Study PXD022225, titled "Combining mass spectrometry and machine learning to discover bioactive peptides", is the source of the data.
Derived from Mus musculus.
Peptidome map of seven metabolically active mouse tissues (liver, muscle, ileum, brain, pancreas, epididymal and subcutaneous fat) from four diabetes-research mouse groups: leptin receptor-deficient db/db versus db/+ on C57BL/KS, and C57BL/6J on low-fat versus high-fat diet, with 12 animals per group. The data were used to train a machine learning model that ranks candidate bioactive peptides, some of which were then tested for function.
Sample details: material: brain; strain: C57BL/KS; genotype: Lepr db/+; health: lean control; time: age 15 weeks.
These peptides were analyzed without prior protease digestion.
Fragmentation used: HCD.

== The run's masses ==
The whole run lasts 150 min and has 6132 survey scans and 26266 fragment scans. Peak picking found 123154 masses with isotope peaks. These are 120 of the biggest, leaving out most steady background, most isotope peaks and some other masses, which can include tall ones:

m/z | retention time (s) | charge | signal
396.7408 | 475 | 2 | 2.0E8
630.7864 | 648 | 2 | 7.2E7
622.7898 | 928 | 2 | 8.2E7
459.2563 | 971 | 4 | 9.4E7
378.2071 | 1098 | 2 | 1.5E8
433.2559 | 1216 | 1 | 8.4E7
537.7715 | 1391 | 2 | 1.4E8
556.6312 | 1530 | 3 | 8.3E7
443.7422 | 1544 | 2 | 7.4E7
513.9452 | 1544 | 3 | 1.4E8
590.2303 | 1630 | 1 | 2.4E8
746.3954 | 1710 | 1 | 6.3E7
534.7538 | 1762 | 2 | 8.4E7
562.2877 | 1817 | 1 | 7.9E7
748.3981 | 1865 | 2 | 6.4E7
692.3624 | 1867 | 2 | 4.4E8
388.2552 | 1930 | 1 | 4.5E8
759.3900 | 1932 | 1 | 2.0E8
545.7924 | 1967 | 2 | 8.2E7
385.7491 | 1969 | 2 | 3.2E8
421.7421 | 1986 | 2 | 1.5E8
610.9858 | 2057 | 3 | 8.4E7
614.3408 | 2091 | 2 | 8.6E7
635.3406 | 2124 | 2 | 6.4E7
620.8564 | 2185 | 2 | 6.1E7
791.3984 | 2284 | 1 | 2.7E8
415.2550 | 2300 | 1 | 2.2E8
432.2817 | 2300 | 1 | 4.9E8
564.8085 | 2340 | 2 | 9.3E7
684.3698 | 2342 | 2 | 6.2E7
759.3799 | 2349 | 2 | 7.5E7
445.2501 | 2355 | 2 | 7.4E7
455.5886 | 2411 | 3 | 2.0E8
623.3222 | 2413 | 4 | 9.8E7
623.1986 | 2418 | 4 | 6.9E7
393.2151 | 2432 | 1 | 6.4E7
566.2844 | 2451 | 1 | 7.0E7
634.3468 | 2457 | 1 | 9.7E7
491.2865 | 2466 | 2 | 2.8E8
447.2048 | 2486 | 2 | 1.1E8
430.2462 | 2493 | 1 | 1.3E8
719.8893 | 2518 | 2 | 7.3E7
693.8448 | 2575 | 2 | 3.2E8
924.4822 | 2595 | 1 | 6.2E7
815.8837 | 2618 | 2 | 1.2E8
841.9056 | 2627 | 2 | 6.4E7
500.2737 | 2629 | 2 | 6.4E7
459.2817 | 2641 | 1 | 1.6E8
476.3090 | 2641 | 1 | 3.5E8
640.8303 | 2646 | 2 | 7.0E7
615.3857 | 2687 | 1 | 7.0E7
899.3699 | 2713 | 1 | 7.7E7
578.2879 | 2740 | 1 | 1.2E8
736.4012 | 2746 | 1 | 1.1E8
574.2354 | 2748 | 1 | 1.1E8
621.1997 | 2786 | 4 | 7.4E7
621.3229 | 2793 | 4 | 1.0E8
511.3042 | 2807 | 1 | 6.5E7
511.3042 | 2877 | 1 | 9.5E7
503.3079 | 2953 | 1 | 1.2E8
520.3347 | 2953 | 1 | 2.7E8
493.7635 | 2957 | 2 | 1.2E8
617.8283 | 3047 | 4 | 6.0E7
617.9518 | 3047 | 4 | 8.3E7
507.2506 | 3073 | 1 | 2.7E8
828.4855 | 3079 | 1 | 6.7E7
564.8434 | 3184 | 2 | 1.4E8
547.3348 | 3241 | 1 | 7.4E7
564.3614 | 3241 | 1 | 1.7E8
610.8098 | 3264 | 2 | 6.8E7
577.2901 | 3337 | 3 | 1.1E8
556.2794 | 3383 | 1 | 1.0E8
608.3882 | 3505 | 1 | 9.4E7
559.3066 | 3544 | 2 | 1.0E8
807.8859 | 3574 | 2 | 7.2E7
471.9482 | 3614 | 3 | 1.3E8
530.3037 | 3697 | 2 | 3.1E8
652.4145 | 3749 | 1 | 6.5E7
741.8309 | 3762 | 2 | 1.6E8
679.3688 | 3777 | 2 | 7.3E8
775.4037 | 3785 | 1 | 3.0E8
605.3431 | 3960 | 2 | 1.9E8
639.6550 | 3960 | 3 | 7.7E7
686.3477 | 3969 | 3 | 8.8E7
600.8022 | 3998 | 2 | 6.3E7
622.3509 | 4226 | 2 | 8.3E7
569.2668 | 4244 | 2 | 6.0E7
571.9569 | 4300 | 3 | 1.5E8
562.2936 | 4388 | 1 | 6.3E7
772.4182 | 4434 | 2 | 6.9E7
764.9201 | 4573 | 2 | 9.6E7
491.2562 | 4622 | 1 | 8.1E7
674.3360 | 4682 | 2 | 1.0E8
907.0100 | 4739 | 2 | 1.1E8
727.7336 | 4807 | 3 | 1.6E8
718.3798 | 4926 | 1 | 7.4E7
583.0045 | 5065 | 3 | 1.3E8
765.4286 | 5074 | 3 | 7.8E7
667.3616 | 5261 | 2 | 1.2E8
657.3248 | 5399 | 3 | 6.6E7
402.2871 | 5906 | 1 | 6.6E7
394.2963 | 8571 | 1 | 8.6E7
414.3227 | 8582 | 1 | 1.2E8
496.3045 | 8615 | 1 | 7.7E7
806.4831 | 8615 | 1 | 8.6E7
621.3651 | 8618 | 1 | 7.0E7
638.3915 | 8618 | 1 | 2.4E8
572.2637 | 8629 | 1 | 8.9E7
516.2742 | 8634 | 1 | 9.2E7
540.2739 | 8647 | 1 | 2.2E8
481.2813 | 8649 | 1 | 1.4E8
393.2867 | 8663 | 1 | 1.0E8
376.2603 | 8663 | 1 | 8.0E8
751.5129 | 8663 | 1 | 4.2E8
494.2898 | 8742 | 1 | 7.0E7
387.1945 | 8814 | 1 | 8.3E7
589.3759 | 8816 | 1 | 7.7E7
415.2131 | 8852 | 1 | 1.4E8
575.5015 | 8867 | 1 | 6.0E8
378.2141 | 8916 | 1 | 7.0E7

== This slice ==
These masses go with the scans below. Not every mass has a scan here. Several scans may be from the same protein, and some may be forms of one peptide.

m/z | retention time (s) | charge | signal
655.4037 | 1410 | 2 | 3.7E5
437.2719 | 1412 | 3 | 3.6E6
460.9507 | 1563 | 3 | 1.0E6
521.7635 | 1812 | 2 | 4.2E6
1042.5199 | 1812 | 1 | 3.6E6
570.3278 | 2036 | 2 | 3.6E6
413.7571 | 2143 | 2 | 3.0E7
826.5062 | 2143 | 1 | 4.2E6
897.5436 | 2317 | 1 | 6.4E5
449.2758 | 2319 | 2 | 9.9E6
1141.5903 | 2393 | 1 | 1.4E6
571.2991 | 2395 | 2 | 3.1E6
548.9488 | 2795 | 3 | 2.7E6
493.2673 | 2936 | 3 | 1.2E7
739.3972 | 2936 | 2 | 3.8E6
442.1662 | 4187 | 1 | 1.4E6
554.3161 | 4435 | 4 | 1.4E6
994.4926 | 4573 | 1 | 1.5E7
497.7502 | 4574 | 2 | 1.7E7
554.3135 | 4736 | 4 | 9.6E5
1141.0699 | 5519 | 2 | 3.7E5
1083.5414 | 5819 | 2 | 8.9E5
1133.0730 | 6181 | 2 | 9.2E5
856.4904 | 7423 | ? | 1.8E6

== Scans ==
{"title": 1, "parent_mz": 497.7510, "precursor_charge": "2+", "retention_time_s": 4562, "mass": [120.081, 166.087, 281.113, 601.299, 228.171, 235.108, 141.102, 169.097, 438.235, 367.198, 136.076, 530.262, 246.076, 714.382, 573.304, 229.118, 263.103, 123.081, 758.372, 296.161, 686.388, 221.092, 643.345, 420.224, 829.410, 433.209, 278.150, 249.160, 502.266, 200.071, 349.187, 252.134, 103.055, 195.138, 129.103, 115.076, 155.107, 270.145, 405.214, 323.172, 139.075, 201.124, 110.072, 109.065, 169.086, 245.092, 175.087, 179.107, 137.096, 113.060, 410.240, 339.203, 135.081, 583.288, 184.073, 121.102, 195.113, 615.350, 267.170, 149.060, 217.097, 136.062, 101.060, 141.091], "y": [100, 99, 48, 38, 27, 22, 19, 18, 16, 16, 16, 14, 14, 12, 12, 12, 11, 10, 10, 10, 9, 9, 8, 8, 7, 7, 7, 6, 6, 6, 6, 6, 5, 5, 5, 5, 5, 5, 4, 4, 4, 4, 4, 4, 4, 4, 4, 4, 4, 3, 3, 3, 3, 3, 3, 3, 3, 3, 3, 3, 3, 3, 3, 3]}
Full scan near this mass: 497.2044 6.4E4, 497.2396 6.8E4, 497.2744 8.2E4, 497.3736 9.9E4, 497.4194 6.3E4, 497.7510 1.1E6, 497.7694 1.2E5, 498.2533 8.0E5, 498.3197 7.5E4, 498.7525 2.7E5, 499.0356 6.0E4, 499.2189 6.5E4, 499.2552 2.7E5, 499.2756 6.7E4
Rank 1: APPTAYIDF (99%)
Fragment annotation:
F immonium: 120.08
Y immonium: 136.08
a(2): 141.10
y(1): 166.09
b(2): 169.10
int. PP: 195.11
int. ID-CO: 201.12
int. ID: 229.12
int. AY: 235.11
int. PTA-H2O: 252.13
y(2)-H2O: 263.10
int. PTA: 270.15
int. PPT-H2O: 278.15
y(2): 281.11
int. PPT: 296.16
a(4): 339.20
b(4)-H2O: 349.19
b(4): 367.20
a(5): 410.24
b(5)-H2O: 420.22
int. PTAY: 433.21
b(5): 438.24
int. PPTAY: 530.26
a(6): 573.30
b(6)-H2O: 583.29
b(6): 601.30
int. PPTAYI: 643.35
a(7): 686.39
b(7): 714.38
b(8): 829.41

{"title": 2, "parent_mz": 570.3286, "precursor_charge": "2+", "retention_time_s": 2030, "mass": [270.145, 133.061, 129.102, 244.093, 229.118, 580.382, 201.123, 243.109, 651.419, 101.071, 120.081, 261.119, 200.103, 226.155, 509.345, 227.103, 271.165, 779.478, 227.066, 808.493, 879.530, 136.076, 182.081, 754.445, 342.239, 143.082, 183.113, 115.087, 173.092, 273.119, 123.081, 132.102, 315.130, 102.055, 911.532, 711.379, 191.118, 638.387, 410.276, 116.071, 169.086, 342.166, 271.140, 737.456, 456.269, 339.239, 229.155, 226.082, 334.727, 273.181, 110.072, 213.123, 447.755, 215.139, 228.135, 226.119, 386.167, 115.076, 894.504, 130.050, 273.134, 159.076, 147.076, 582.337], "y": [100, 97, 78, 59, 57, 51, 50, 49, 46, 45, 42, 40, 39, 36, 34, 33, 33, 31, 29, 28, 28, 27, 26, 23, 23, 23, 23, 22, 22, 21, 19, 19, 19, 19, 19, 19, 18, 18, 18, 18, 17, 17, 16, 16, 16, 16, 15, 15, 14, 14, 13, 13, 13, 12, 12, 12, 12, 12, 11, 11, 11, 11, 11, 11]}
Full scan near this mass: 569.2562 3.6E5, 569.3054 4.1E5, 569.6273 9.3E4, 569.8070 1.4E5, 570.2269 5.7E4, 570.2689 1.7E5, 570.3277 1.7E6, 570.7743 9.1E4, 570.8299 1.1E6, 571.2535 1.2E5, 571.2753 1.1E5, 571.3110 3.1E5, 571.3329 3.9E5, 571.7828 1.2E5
Rank 1: LDPKIAVAAQN (99%)
Fragment annotation:
Q immonium: 101.07
y(1): 133.06
a(2): 201.12
b(2): 229.12
y(2)-H2O: 243.11
y(2)-NH3: 244.09
y(2): 261.12
int. AAQ: 271.14
y(3)-NH3: 315.13
int. PKI: 339.24
y(4)-NH3: 386.17
int. PKIA: 410.28
y(9)-NH3++: 447.76
y(9)++: 456.27
int. PKIAV: 509.35
int. PKIAVA: 580.38
b(6): 638.39
b(7): 737.46
b(8): 808.49
b(9): 879.53
y(9)-NH3: 894.50
y(9): 911.53

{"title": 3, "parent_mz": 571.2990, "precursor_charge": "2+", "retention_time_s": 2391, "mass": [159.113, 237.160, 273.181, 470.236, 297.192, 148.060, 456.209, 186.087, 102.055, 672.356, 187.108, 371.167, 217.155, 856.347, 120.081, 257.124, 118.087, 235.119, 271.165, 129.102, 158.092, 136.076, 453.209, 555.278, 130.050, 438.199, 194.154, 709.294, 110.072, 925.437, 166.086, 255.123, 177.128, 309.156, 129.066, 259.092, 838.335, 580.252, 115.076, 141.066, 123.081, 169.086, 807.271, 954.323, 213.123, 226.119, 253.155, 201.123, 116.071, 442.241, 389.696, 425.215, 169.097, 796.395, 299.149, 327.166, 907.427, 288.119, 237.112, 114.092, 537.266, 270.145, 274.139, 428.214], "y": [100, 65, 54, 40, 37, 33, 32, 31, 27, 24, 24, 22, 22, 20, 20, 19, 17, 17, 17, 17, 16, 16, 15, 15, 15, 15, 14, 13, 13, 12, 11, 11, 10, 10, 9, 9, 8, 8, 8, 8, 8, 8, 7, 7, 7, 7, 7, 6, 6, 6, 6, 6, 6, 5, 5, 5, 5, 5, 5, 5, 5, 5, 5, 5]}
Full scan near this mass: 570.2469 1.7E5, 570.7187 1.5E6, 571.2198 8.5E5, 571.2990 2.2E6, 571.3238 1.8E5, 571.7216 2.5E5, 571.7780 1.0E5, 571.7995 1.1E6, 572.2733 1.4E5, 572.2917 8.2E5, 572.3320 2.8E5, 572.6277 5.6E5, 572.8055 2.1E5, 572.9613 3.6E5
Rank 1: NAANVPAGTEVV (99%)
Fragment annotation:
E immonium: 102.06
y(1): 118.09
a(2): 158.09
b(2): 186.09
y(2): 217.16
int. PAG: 226.12
b(3): 257.12
int. GTE: 288.12
int. PAGT: 327.17
b(4): 371.17
a(5): 442.24
b(5)-NH3: 453.21
int. PAGTE: 456.21
b(5): 470.24
int. PAGTEV: 555.28
y(7): 672.36
b(9): 796.40
b(10)-H2O: 907.43
b(10): 925.44

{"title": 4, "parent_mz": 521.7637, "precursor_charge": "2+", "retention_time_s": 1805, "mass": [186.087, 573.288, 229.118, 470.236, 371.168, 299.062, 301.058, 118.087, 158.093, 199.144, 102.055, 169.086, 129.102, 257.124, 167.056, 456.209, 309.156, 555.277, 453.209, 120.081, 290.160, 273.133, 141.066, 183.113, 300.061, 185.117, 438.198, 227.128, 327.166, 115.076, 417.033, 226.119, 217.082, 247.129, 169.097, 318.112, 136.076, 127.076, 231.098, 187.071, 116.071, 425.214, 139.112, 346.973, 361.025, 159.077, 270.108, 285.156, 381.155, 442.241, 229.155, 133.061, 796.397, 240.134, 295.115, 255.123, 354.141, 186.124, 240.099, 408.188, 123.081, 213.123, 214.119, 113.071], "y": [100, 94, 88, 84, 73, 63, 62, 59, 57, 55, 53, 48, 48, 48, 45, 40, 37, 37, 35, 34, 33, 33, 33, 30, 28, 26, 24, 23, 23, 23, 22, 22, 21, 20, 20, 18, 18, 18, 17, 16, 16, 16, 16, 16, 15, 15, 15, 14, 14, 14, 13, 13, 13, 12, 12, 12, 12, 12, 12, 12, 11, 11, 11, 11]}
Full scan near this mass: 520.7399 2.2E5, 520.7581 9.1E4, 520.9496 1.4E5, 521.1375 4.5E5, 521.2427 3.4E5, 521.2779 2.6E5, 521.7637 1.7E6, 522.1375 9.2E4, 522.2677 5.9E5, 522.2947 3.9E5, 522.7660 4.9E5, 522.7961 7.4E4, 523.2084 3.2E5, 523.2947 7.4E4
Relative to scan 3, this peptide measures about 99.07 Da lighter. Shared peaks include that scan's b(2), b(3), b(4), b(5), b(9) and y(1). Shifted by that mass: that scan's y(7) to 573.29 (y(6) here).
Rank 1: NAANVPAGTEV (99%)
Fragment annotation:
E immonium: 102.06
y(1): 118.09
a(2): 158.09
b(2): 186.09
int. PAG: 226.12
y(2)-H2O: 229.12
b(3)-NH3: 240.10
y(2): 247.13
b(3): 257.12
int. ANV: 285.16
int. PAGT: 327.17
b(4)-NH3: 354.14
b(4): 371.17
a(5): 442.24
b(5)-NH3: 453.21
int. PAGTE: 456.21
b(5): 470.24
y(6)-H2O: 555.28
y(6): 573.29
b(9): 796.40

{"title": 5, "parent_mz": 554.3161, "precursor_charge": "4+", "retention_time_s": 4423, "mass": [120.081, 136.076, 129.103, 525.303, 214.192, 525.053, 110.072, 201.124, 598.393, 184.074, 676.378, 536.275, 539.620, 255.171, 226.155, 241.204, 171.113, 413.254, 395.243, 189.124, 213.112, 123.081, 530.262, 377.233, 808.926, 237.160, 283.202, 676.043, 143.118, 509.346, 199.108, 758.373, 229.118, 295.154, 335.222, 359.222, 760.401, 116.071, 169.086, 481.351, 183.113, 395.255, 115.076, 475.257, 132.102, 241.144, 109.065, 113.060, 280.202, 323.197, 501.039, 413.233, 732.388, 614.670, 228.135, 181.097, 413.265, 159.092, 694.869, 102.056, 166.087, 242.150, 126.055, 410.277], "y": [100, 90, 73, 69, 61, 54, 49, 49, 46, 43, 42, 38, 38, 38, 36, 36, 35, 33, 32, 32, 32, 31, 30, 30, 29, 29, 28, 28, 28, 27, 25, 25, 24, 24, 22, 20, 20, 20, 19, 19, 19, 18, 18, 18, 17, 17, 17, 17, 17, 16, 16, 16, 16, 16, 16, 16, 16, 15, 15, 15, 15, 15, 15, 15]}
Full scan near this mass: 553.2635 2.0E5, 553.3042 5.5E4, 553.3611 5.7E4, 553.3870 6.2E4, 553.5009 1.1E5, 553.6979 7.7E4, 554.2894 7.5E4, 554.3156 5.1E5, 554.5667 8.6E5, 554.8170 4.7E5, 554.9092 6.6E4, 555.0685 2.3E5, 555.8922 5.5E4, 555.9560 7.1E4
Rank 1: PPTAYIDFARQKLDPKIAVA (90%)
Fragment annotation:
F immonium: 120.08
Y immonium: 136.08
y(2)-H2O: 171.11
y(2): 189.12
y(3)-H2O: 242.15
int. PKIA: 410.28
int. RQK: 413.27
int. PKIAV: 509.35
b(5): 530.26
b(14)+++: 539.62
y(6): 598.39
b(16)+++: 614.67
b(18)+++: 676.04
b(18)+++ 13C: 676.38
b(12)++: 694.87
b(7): 758.37
b(14)++: 808.93

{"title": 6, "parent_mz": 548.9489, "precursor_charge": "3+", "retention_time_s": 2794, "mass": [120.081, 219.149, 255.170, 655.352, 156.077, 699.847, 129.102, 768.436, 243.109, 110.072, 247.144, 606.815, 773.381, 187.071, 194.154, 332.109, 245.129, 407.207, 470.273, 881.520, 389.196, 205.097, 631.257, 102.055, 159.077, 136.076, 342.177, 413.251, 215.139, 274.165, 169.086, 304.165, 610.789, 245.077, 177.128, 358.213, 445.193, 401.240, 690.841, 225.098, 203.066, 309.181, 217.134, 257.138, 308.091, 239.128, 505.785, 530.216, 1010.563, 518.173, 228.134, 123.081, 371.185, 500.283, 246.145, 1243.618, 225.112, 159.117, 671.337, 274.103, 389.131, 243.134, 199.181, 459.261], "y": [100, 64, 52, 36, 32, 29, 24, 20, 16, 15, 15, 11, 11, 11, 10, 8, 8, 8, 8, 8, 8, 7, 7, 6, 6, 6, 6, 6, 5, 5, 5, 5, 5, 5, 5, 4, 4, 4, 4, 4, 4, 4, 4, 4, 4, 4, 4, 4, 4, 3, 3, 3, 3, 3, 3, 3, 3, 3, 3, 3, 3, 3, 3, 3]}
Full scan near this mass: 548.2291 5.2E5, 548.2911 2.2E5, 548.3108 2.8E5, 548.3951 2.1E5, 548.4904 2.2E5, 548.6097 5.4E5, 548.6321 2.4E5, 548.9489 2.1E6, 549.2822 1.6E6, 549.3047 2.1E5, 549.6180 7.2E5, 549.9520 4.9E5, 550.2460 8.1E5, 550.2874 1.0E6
Rank 1: VFGESDELIGQKVSH (99%)
Fragment annotation:
E immonium: 102.06
H immonium: 110.07
F immonium: 120.08
y(1): 156.08
int. GE-CO: 159.08
int. GE: 187.07
int. SD: 203.07
int. FG: 205.10
int. EL-CO: 215.14
a(2): 219.15
y(2)-H2O: 225.10
y(2): 243.11
int. EL: 243.13
int. DE: 245.08
b(2): 247.14
int. GES: 274.10
b(3): 304.17
int. ESD: 332.11
y(3): 342.18
int. GESD: 389.13
int. GQKV: 413.25
int. SDEL: 445.19
y(4): 470.27
y(9)++: 505.79
y(11)++: 606.82
y(6): 655.35
y(12)++: 671.34
y(13)-H2O++: 690.84
y(13)++: 699.85
y(7): 768.44
y(14)++: 773.38
y(8): 881.52
y(9): 1010.56

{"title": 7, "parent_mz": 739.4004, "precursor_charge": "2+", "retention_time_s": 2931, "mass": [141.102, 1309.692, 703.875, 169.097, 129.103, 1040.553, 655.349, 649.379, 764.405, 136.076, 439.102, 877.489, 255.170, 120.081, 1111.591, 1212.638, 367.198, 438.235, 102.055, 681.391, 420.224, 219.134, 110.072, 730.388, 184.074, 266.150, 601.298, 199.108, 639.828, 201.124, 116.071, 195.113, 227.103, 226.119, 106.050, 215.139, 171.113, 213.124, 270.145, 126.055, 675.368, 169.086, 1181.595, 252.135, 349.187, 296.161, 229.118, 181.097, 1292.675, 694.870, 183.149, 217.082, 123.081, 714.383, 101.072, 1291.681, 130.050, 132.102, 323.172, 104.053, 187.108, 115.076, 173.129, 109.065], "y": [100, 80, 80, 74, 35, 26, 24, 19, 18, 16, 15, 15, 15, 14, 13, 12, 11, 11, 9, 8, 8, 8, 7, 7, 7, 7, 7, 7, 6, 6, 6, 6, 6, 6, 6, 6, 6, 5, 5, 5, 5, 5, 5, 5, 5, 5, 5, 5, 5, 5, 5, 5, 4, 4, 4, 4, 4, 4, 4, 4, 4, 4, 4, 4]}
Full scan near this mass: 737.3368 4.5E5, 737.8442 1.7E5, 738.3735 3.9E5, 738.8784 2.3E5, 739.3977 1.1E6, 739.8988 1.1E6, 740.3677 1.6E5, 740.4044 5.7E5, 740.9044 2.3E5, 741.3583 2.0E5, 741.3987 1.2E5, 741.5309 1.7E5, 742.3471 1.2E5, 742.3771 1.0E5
Compared with scan 1, this peptide measures about 483.30 Da heavier. The peaks in common include that scan's b(2), b(4), b(5), b(6) and b(7). Moved by the same mass: that scan's y(1) to 649.38 (y(5) here), y(2) to 764.41 (y(6) here).
Rank 1: APPTAYIDFARQK (99%)
Fragment annotation:
Q immonium: 101.07
F immonium: 120.08
y(1)-H2O: 129.10
Y immonium: 136.08
a(2): 141.10
b(2): 169.10
int. PT-CO: 171.11
int. PT-H2O: 181.10
int. PP: 195.11
int. PT: 199.11
int. ID-CO: 201.12
int. ID: 229.12
int. PTA-H2O: 252.14
b(3): 266.15
int. PTA: 270.15
int. PPT: 296.16
b(4)-H2O: 349.19
b(4): 367.20
b(5)-H2O: 420.22
b(5): 438.24
b(6): 601.30
y(5): 649.38
y(11)++: 655.35
y(12)-H2O++: 694.87
y(12)++: 703.88
b(7): 714.38
prec-H2O++: 730.39
y(6): 764.41
y(7): 877.49
y(8): 1040.55
y(9): 1111.59
y(10): 1212.64
y(11)-H2O: 1291.68
y(11)-NH3: 1292.68
y(11): 1309.69

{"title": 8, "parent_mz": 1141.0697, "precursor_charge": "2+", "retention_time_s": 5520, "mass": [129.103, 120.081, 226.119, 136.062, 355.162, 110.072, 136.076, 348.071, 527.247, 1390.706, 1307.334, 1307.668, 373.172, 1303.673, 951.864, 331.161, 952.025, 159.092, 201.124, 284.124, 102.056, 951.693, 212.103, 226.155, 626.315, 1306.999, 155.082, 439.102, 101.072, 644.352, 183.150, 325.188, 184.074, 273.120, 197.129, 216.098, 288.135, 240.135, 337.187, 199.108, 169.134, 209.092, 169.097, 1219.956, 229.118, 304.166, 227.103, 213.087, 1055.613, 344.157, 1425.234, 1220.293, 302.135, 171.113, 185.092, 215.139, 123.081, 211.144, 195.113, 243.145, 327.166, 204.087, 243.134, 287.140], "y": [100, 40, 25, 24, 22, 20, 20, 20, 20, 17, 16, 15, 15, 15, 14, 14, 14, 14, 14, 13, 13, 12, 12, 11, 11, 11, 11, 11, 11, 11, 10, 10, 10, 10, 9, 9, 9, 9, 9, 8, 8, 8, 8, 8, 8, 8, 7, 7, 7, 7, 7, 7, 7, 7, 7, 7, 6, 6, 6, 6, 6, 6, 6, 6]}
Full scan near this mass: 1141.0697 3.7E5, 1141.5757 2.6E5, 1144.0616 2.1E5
Rank 1: TNGAFTGEISPGM[+15.9949]IKDLGATWV (90%)
Fragment annotation:
E immonium: 102.06
F immonium: 120.08
W immonium: 159.09
b(2): 216.10
b(3): 273.12
y(2): 304.17
b(4): 344.16
y(12): 1303.67
y(13): 1390.71

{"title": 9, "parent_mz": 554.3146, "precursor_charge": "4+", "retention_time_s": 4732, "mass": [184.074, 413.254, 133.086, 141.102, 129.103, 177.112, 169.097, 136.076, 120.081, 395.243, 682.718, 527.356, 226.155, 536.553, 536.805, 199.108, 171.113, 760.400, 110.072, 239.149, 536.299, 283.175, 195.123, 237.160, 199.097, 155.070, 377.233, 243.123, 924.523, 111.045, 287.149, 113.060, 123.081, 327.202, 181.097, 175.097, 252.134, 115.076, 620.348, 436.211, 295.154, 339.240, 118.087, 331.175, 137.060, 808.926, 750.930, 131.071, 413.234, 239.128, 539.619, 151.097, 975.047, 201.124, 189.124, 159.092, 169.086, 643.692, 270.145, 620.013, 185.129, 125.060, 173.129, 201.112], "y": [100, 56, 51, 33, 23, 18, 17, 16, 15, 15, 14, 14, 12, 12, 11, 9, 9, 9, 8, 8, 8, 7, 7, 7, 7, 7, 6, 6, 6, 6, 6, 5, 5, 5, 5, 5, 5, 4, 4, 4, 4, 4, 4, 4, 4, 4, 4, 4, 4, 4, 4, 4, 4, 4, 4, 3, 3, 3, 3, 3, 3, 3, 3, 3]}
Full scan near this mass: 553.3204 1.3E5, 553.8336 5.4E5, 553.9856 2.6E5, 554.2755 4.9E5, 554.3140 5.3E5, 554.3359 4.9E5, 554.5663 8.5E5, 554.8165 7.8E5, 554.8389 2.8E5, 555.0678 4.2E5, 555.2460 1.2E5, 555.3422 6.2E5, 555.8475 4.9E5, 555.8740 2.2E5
Rank 1: APPTAYIDFARQKLDPKIAV (90%)
Fragment annotation:
y(1): 118.09
F immonium: 120.08
Y immonium: 136.08
a(2): 141.10
b(2): 169.10
y(2)-H2O: 171.11
y(2): 189.12
int. PTA-H2O: 252.13
int. PTA: 270.15
int. PKI: 339.24
y(5): 527.36
y(19)++++: 536.55
y(19)++++ 13C: 536.81
y(18)+++: 682.72
y(13)++: 750.93
y(16)++: 924.52
y(17)++: 975.05

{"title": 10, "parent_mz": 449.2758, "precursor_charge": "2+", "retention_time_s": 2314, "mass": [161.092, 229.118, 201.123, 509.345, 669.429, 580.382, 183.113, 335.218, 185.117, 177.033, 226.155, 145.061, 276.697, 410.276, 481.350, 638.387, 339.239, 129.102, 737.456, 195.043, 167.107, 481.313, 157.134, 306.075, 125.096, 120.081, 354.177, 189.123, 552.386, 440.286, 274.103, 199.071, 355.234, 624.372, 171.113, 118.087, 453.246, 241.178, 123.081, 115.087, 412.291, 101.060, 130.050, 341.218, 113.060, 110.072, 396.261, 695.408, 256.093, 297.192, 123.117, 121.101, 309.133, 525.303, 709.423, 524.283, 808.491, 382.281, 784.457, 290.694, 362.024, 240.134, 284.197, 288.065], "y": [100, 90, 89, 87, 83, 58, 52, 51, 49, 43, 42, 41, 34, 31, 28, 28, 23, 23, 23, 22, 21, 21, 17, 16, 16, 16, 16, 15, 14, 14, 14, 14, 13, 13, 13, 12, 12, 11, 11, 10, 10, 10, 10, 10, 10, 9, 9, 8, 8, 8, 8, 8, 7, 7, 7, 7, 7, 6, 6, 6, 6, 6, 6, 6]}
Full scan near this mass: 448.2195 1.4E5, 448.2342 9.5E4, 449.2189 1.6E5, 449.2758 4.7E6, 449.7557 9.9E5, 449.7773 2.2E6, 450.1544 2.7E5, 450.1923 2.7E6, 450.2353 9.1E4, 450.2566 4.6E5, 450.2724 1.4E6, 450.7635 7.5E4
Relative to scan 2, the neutral mass is about 242.11 Da lighter. Shared peaks include that scan's b(2), b(6), b(7) and b(8). Shifted by that mass, divided by the ion's charge: that scan's y(9) to 669.43 (y(7) here), y(9)++ to 335.22 (y(7)++ here).
Rank 1: LDPKIAVAA (98%)
Fragment annotation:
y(2): 161.09
a(2): 201.12
b(2): 229.12
int. IAV: 284.20
y(7)++: 335.22
int. PKI: 339.24
int. IAVA: 355.23
int. PKIA: 410.28
int. KIAV: 412.29
int. PKIAV: 509.35
int. PKIAVA: 580.38
b(6): 638.39
y(7): 669.43
b(7): 737.46
y(8): 784.46
b(8): 808.49

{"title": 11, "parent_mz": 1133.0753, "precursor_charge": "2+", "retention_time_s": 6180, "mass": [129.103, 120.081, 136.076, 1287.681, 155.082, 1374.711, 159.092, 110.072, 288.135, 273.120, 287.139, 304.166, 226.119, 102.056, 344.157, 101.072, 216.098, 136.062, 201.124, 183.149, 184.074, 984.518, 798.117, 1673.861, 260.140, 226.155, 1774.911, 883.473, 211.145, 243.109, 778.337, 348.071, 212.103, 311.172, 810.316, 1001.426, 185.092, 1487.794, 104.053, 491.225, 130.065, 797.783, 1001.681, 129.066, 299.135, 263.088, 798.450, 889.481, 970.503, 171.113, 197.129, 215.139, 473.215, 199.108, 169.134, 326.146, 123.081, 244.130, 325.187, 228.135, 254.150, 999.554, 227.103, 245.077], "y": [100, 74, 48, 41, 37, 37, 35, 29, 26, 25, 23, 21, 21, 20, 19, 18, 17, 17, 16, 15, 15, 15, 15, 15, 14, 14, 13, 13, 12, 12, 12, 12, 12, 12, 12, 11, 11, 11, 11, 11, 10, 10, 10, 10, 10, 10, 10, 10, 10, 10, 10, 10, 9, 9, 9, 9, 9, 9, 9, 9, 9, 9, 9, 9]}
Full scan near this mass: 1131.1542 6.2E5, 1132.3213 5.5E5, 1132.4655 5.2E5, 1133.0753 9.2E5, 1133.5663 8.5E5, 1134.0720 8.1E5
Compared with scan 8, this peptide measures about 15.99 Da lighter. Recurring here: that scan's b(2), b(3), b(4) and y(2). Shifted by that mass: that scan's y(12) to 1287.68, y(13) to 1374.71.
Rank 1: TNGAFTGEISPGMIKDLGATWV (90%)
Fragment annotation:
E immonium: 102.06
M immonium: 104.05
F immonium: 120.08
W immonium: 159.09
b(2): 216.10
int. NGA: 243.11
b(3): 273.12
y(2): 304.17
b(4)-H2O: 326.15
b(4): 344.16
b(5)-H2O: 473.22
b(5): 491.23
b(8): 778.34
y(8): 889.48
y(12): 1287.68
y(13): 1374.71
y(14): 1487.79
y(16): 1673.86
y(17): 1774.91

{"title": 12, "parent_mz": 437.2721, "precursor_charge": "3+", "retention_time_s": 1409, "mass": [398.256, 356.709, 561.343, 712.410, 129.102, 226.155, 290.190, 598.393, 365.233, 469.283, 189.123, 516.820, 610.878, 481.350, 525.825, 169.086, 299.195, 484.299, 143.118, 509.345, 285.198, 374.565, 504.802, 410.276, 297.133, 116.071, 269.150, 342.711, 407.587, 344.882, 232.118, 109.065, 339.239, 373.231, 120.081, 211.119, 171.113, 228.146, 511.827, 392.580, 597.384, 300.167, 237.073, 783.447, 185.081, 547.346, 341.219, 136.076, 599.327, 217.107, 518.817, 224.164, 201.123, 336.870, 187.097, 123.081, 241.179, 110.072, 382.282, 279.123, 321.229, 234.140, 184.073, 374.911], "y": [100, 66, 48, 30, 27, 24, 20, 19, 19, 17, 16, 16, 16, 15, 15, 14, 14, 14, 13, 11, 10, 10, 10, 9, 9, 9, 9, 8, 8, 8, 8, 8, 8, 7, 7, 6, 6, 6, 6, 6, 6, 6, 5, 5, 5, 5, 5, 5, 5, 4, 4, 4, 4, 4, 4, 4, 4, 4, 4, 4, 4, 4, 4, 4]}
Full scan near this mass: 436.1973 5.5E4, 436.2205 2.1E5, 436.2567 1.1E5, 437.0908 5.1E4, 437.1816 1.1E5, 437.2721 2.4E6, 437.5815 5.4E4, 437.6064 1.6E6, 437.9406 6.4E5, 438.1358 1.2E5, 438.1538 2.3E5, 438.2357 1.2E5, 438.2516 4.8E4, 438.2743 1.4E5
Against scan 5, the neutral mass is about 904.44 Da lighter. Recurring here: scan 5's y(2) and y(6). Moved by the same mass, divided by the ion's charge: that scan's b(14)++ to 356.71 (b(6)++ here).
Rank 1: ARQKLDPKIAVA (99%)
Fragment annotation:
y(2)-H2O: 171.11
y(2): 189.12
b(2)-NH3: 211.12
int. PK: 226.16
b(2): 228.15
b(4)-NH3++: 234.14
b(5)-H2O++: 290.19
b(5)++: 299.20
int. PKI: 339.24
b(6)++: 356.71
int. PKIA: 410.28
b(8)++: 469.28
b(4): 484.30
int. PKIAV: 509.35
b(9)-H2O++: 516.82
b(9)++: 525.83
b(10)++: 561.34
b(5): 597.38
y(6): 598.39
b(11)++: 610.88
b(6): 712.41

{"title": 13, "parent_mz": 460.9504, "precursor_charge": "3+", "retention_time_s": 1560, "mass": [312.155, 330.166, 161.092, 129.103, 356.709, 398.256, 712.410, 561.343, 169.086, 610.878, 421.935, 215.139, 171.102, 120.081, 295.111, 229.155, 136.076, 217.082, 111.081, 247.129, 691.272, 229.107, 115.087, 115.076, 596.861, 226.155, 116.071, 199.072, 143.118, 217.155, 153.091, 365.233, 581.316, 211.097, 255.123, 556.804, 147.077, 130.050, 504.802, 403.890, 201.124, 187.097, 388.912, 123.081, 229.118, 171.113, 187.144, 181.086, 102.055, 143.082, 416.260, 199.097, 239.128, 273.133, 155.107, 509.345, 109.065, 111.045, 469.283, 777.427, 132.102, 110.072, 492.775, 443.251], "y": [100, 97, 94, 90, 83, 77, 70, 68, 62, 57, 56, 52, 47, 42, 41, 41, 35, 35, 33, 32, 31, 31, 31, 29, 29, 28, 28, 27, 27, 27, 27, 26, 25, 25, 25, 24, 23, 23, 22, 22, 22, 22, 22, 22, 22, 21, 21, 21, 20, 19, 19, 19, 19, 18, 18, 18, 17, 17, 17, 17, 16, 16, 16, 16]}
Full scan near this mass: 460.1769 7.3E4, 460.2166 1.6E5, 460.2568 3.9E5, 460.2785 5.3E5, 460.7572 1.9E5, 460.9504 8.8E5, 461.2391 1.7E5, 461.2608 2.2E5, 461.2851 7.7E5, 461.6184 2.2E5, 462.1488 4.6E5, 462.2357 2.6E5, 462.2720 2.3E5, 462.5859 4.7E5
Compared with scan 12, the neutral mass is about 71.03 Da heavier. The peaks in common include that scan's b(6), b(6)++, b(8)++, b(10)++ and b(11)++.
Rank 1: ARQKLDPKIAVAA (90%)
Fragment annotation:
y(2)-H2O: 143.08
y(2): 161.09
b(6)++: 356.71
b(8)++: 469.28
b(10)++: 561.34
b(11)++: 610.88
b(6): 712.41

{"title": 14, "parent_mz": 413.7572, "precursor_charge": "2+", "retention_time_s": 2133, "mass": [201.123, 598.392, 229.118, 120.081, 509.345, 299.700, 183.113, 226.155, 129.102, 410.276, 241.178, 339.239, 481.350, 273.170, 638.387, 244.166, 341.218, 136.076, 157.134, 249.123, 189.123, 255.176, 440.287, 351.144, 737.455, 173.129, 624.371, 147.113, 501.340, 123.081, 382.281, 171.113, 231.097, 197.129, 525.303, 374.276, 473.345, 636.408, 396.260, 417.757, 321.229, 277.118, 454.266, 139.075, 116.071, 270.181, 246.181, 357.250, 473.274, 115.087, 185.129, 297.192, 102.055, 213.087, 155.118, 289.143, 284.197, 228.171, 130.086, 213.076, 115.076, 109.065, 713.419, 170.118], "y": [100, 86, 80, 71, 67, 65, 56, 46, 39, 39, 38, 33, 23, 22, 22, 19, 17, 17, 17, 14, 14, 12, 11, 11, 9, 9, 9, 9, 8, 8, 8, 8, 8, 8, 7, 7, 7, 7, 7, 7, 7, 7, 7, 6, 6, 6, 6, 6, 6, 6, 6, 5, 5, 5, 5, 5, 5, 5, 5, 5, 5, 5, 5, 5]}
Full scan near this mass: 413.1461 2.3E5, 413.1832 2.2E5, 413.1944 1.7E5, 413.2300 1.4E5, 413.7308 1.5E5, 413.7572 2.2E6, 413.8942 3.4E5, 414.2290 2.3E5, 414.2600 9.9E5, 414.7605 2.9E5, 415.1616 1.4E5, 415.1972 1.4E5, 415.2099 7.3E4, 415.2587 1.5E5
Relative to scan 10, this peptide measures about 71.04 Da lighter. Recurring here: scan 10's b(2), b(6) and b(7). Shifted by that mass, divided by the ion's charge: that scan's y(7) to 598.39 (y(6) here), y(7)++ to 299.70 (y(6)++ here), y(8) to 713.42 (y(7) here).
Rank 1: LDPKIAVA (99%)
Fragment annotation:
y(2)-H2O: 171.11
y(2): 189.12
a(2): 201.12
b(2): 229.12
int. IAV: 284.20
y(6)++: 299.70
int. PKI: 339.24
int. PKIA: 410.28
b(4): 454.27
y(5): 501.34
int. PKIAV: 509.35
y(6): 598.39
b(6): 638.39
y(7): 713.42
b(7): 737.46

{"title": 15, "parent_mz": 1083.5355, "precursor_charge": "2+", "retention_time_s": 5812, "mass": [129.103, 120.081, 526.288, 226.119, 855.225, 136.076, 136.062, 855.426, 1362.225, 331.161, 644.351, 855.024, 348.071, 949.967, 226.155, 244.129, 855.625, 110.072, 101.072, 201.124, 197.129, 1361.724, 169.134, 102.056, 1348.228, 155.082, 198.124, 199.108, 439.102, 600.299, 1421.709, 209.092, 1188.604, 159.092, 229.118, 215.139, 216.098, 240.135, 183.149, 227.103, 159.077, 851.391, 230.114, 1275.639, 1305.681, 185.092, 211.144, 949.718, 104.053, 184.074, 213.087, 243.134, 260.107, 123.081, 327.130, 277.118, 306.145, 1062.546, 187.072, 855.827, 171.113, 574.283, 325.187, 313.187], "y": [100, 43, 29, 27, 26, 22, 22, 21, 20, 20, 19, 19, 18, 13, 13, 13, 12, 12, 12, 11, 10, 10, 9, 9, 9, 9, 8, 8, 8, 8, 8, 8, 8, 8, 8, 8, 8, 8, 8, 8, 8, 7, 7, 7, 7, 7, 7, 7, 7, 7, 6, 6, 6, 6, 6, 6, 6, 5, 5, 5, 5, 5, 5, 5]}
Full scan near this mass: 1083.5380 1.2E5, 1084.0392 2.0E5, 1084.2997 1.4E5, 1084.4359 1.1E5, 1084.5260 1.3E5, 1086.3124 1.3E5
Relative to scan 11, this peptide measures about 99.08 Da lighter. Recurring here: scan 11's b(2). Shifted by that mass: scan 11's y(12) to 1188.60 (y(11) here), y(13) to 1275.64 (y(12) here).
Rank 1: TNGAFTGEISPGMIKDLGATW (60%)
Fragment annotation:
E immonium: 102.06
M immonium: 104.05
F immonium: 120.08
W immonium: 159.09
b(2): 216.10
y(2): 306.15
b(4)-NH3: 327.13
y(11): 1188.60
y(12): 1275.64

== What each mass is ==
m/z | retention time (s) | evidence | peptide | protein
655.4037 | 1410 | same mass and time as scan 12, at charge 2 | ARQKLDPKIAVA | Tpi1
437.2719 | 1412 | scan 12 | ARQKLDPKIAVA | Tpi1
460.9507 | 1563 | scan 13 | ARQKLDPKIAVAA | Tpi1
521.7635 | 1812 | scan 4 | NAANVPAGTEV | Tpi1
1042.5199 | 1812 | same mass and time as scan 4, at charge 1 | NAANVPAGTEV | Tpi1
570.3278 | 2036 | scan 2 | LDPKIAVAAQN | Tpi1
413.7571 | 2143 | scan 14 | LDPKIAVA | Tpi1
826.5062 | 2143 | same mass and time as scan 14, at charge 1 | LDPKIAVA | Tpi1
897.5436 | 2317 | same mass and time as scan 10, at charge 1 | LDPKIAVAA | Tpi1
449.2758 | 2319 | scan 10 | LDPKIAVAA | Tpi1
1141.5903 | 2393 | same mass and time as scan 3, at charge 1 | NAANVPAGTEVV | Tpi1
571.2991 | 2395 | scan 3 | NAANVPAGTEVV | Tpi1
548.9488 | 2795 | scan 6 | VFGESDELIGQKVSH | Tpi1
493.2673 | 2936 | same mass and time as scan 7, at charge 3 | APPTAYIDFARQK | Tpi1
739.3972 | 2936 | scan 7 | APPTAYIDFARQK | Tpi1
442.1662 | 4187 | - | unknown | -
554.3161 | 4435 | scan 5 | PPTAYIDFARQKLDPKIAVA | Tpi1
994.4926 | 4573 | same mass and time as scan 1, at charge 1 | APPTAYIDF | Tpi1
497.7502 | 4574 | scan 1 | APPTAYIDF | Tpi1
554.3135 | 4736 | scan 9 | APPTAYIDFARQKLDPKIAV | Tpi1
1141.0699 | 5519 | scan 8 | TNGAFTGEISPGM[+15.9949]IKDLGATWV | Tpi1
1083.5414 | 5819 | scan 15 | TNGAFTGEISPGMIKDLGATW (uncertain) | Tpi1, if the peptide is right
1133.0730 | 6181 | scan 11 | TNGAFTGEISPGMIKDLGATWV | Tpi1
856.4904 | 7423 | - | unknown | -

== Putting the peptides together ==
- Scans 1, 2, 3, 4, 5, 6, 7, 8, 9, 10, 11, 12, 13 and 14: 13 peptides of Triosephosphate isomerase (Tpi1, P17751). These scans cover residues 30-41, 43-66, 71-92 and 102-116 of its 249 residues. Scan 15 may belong here too.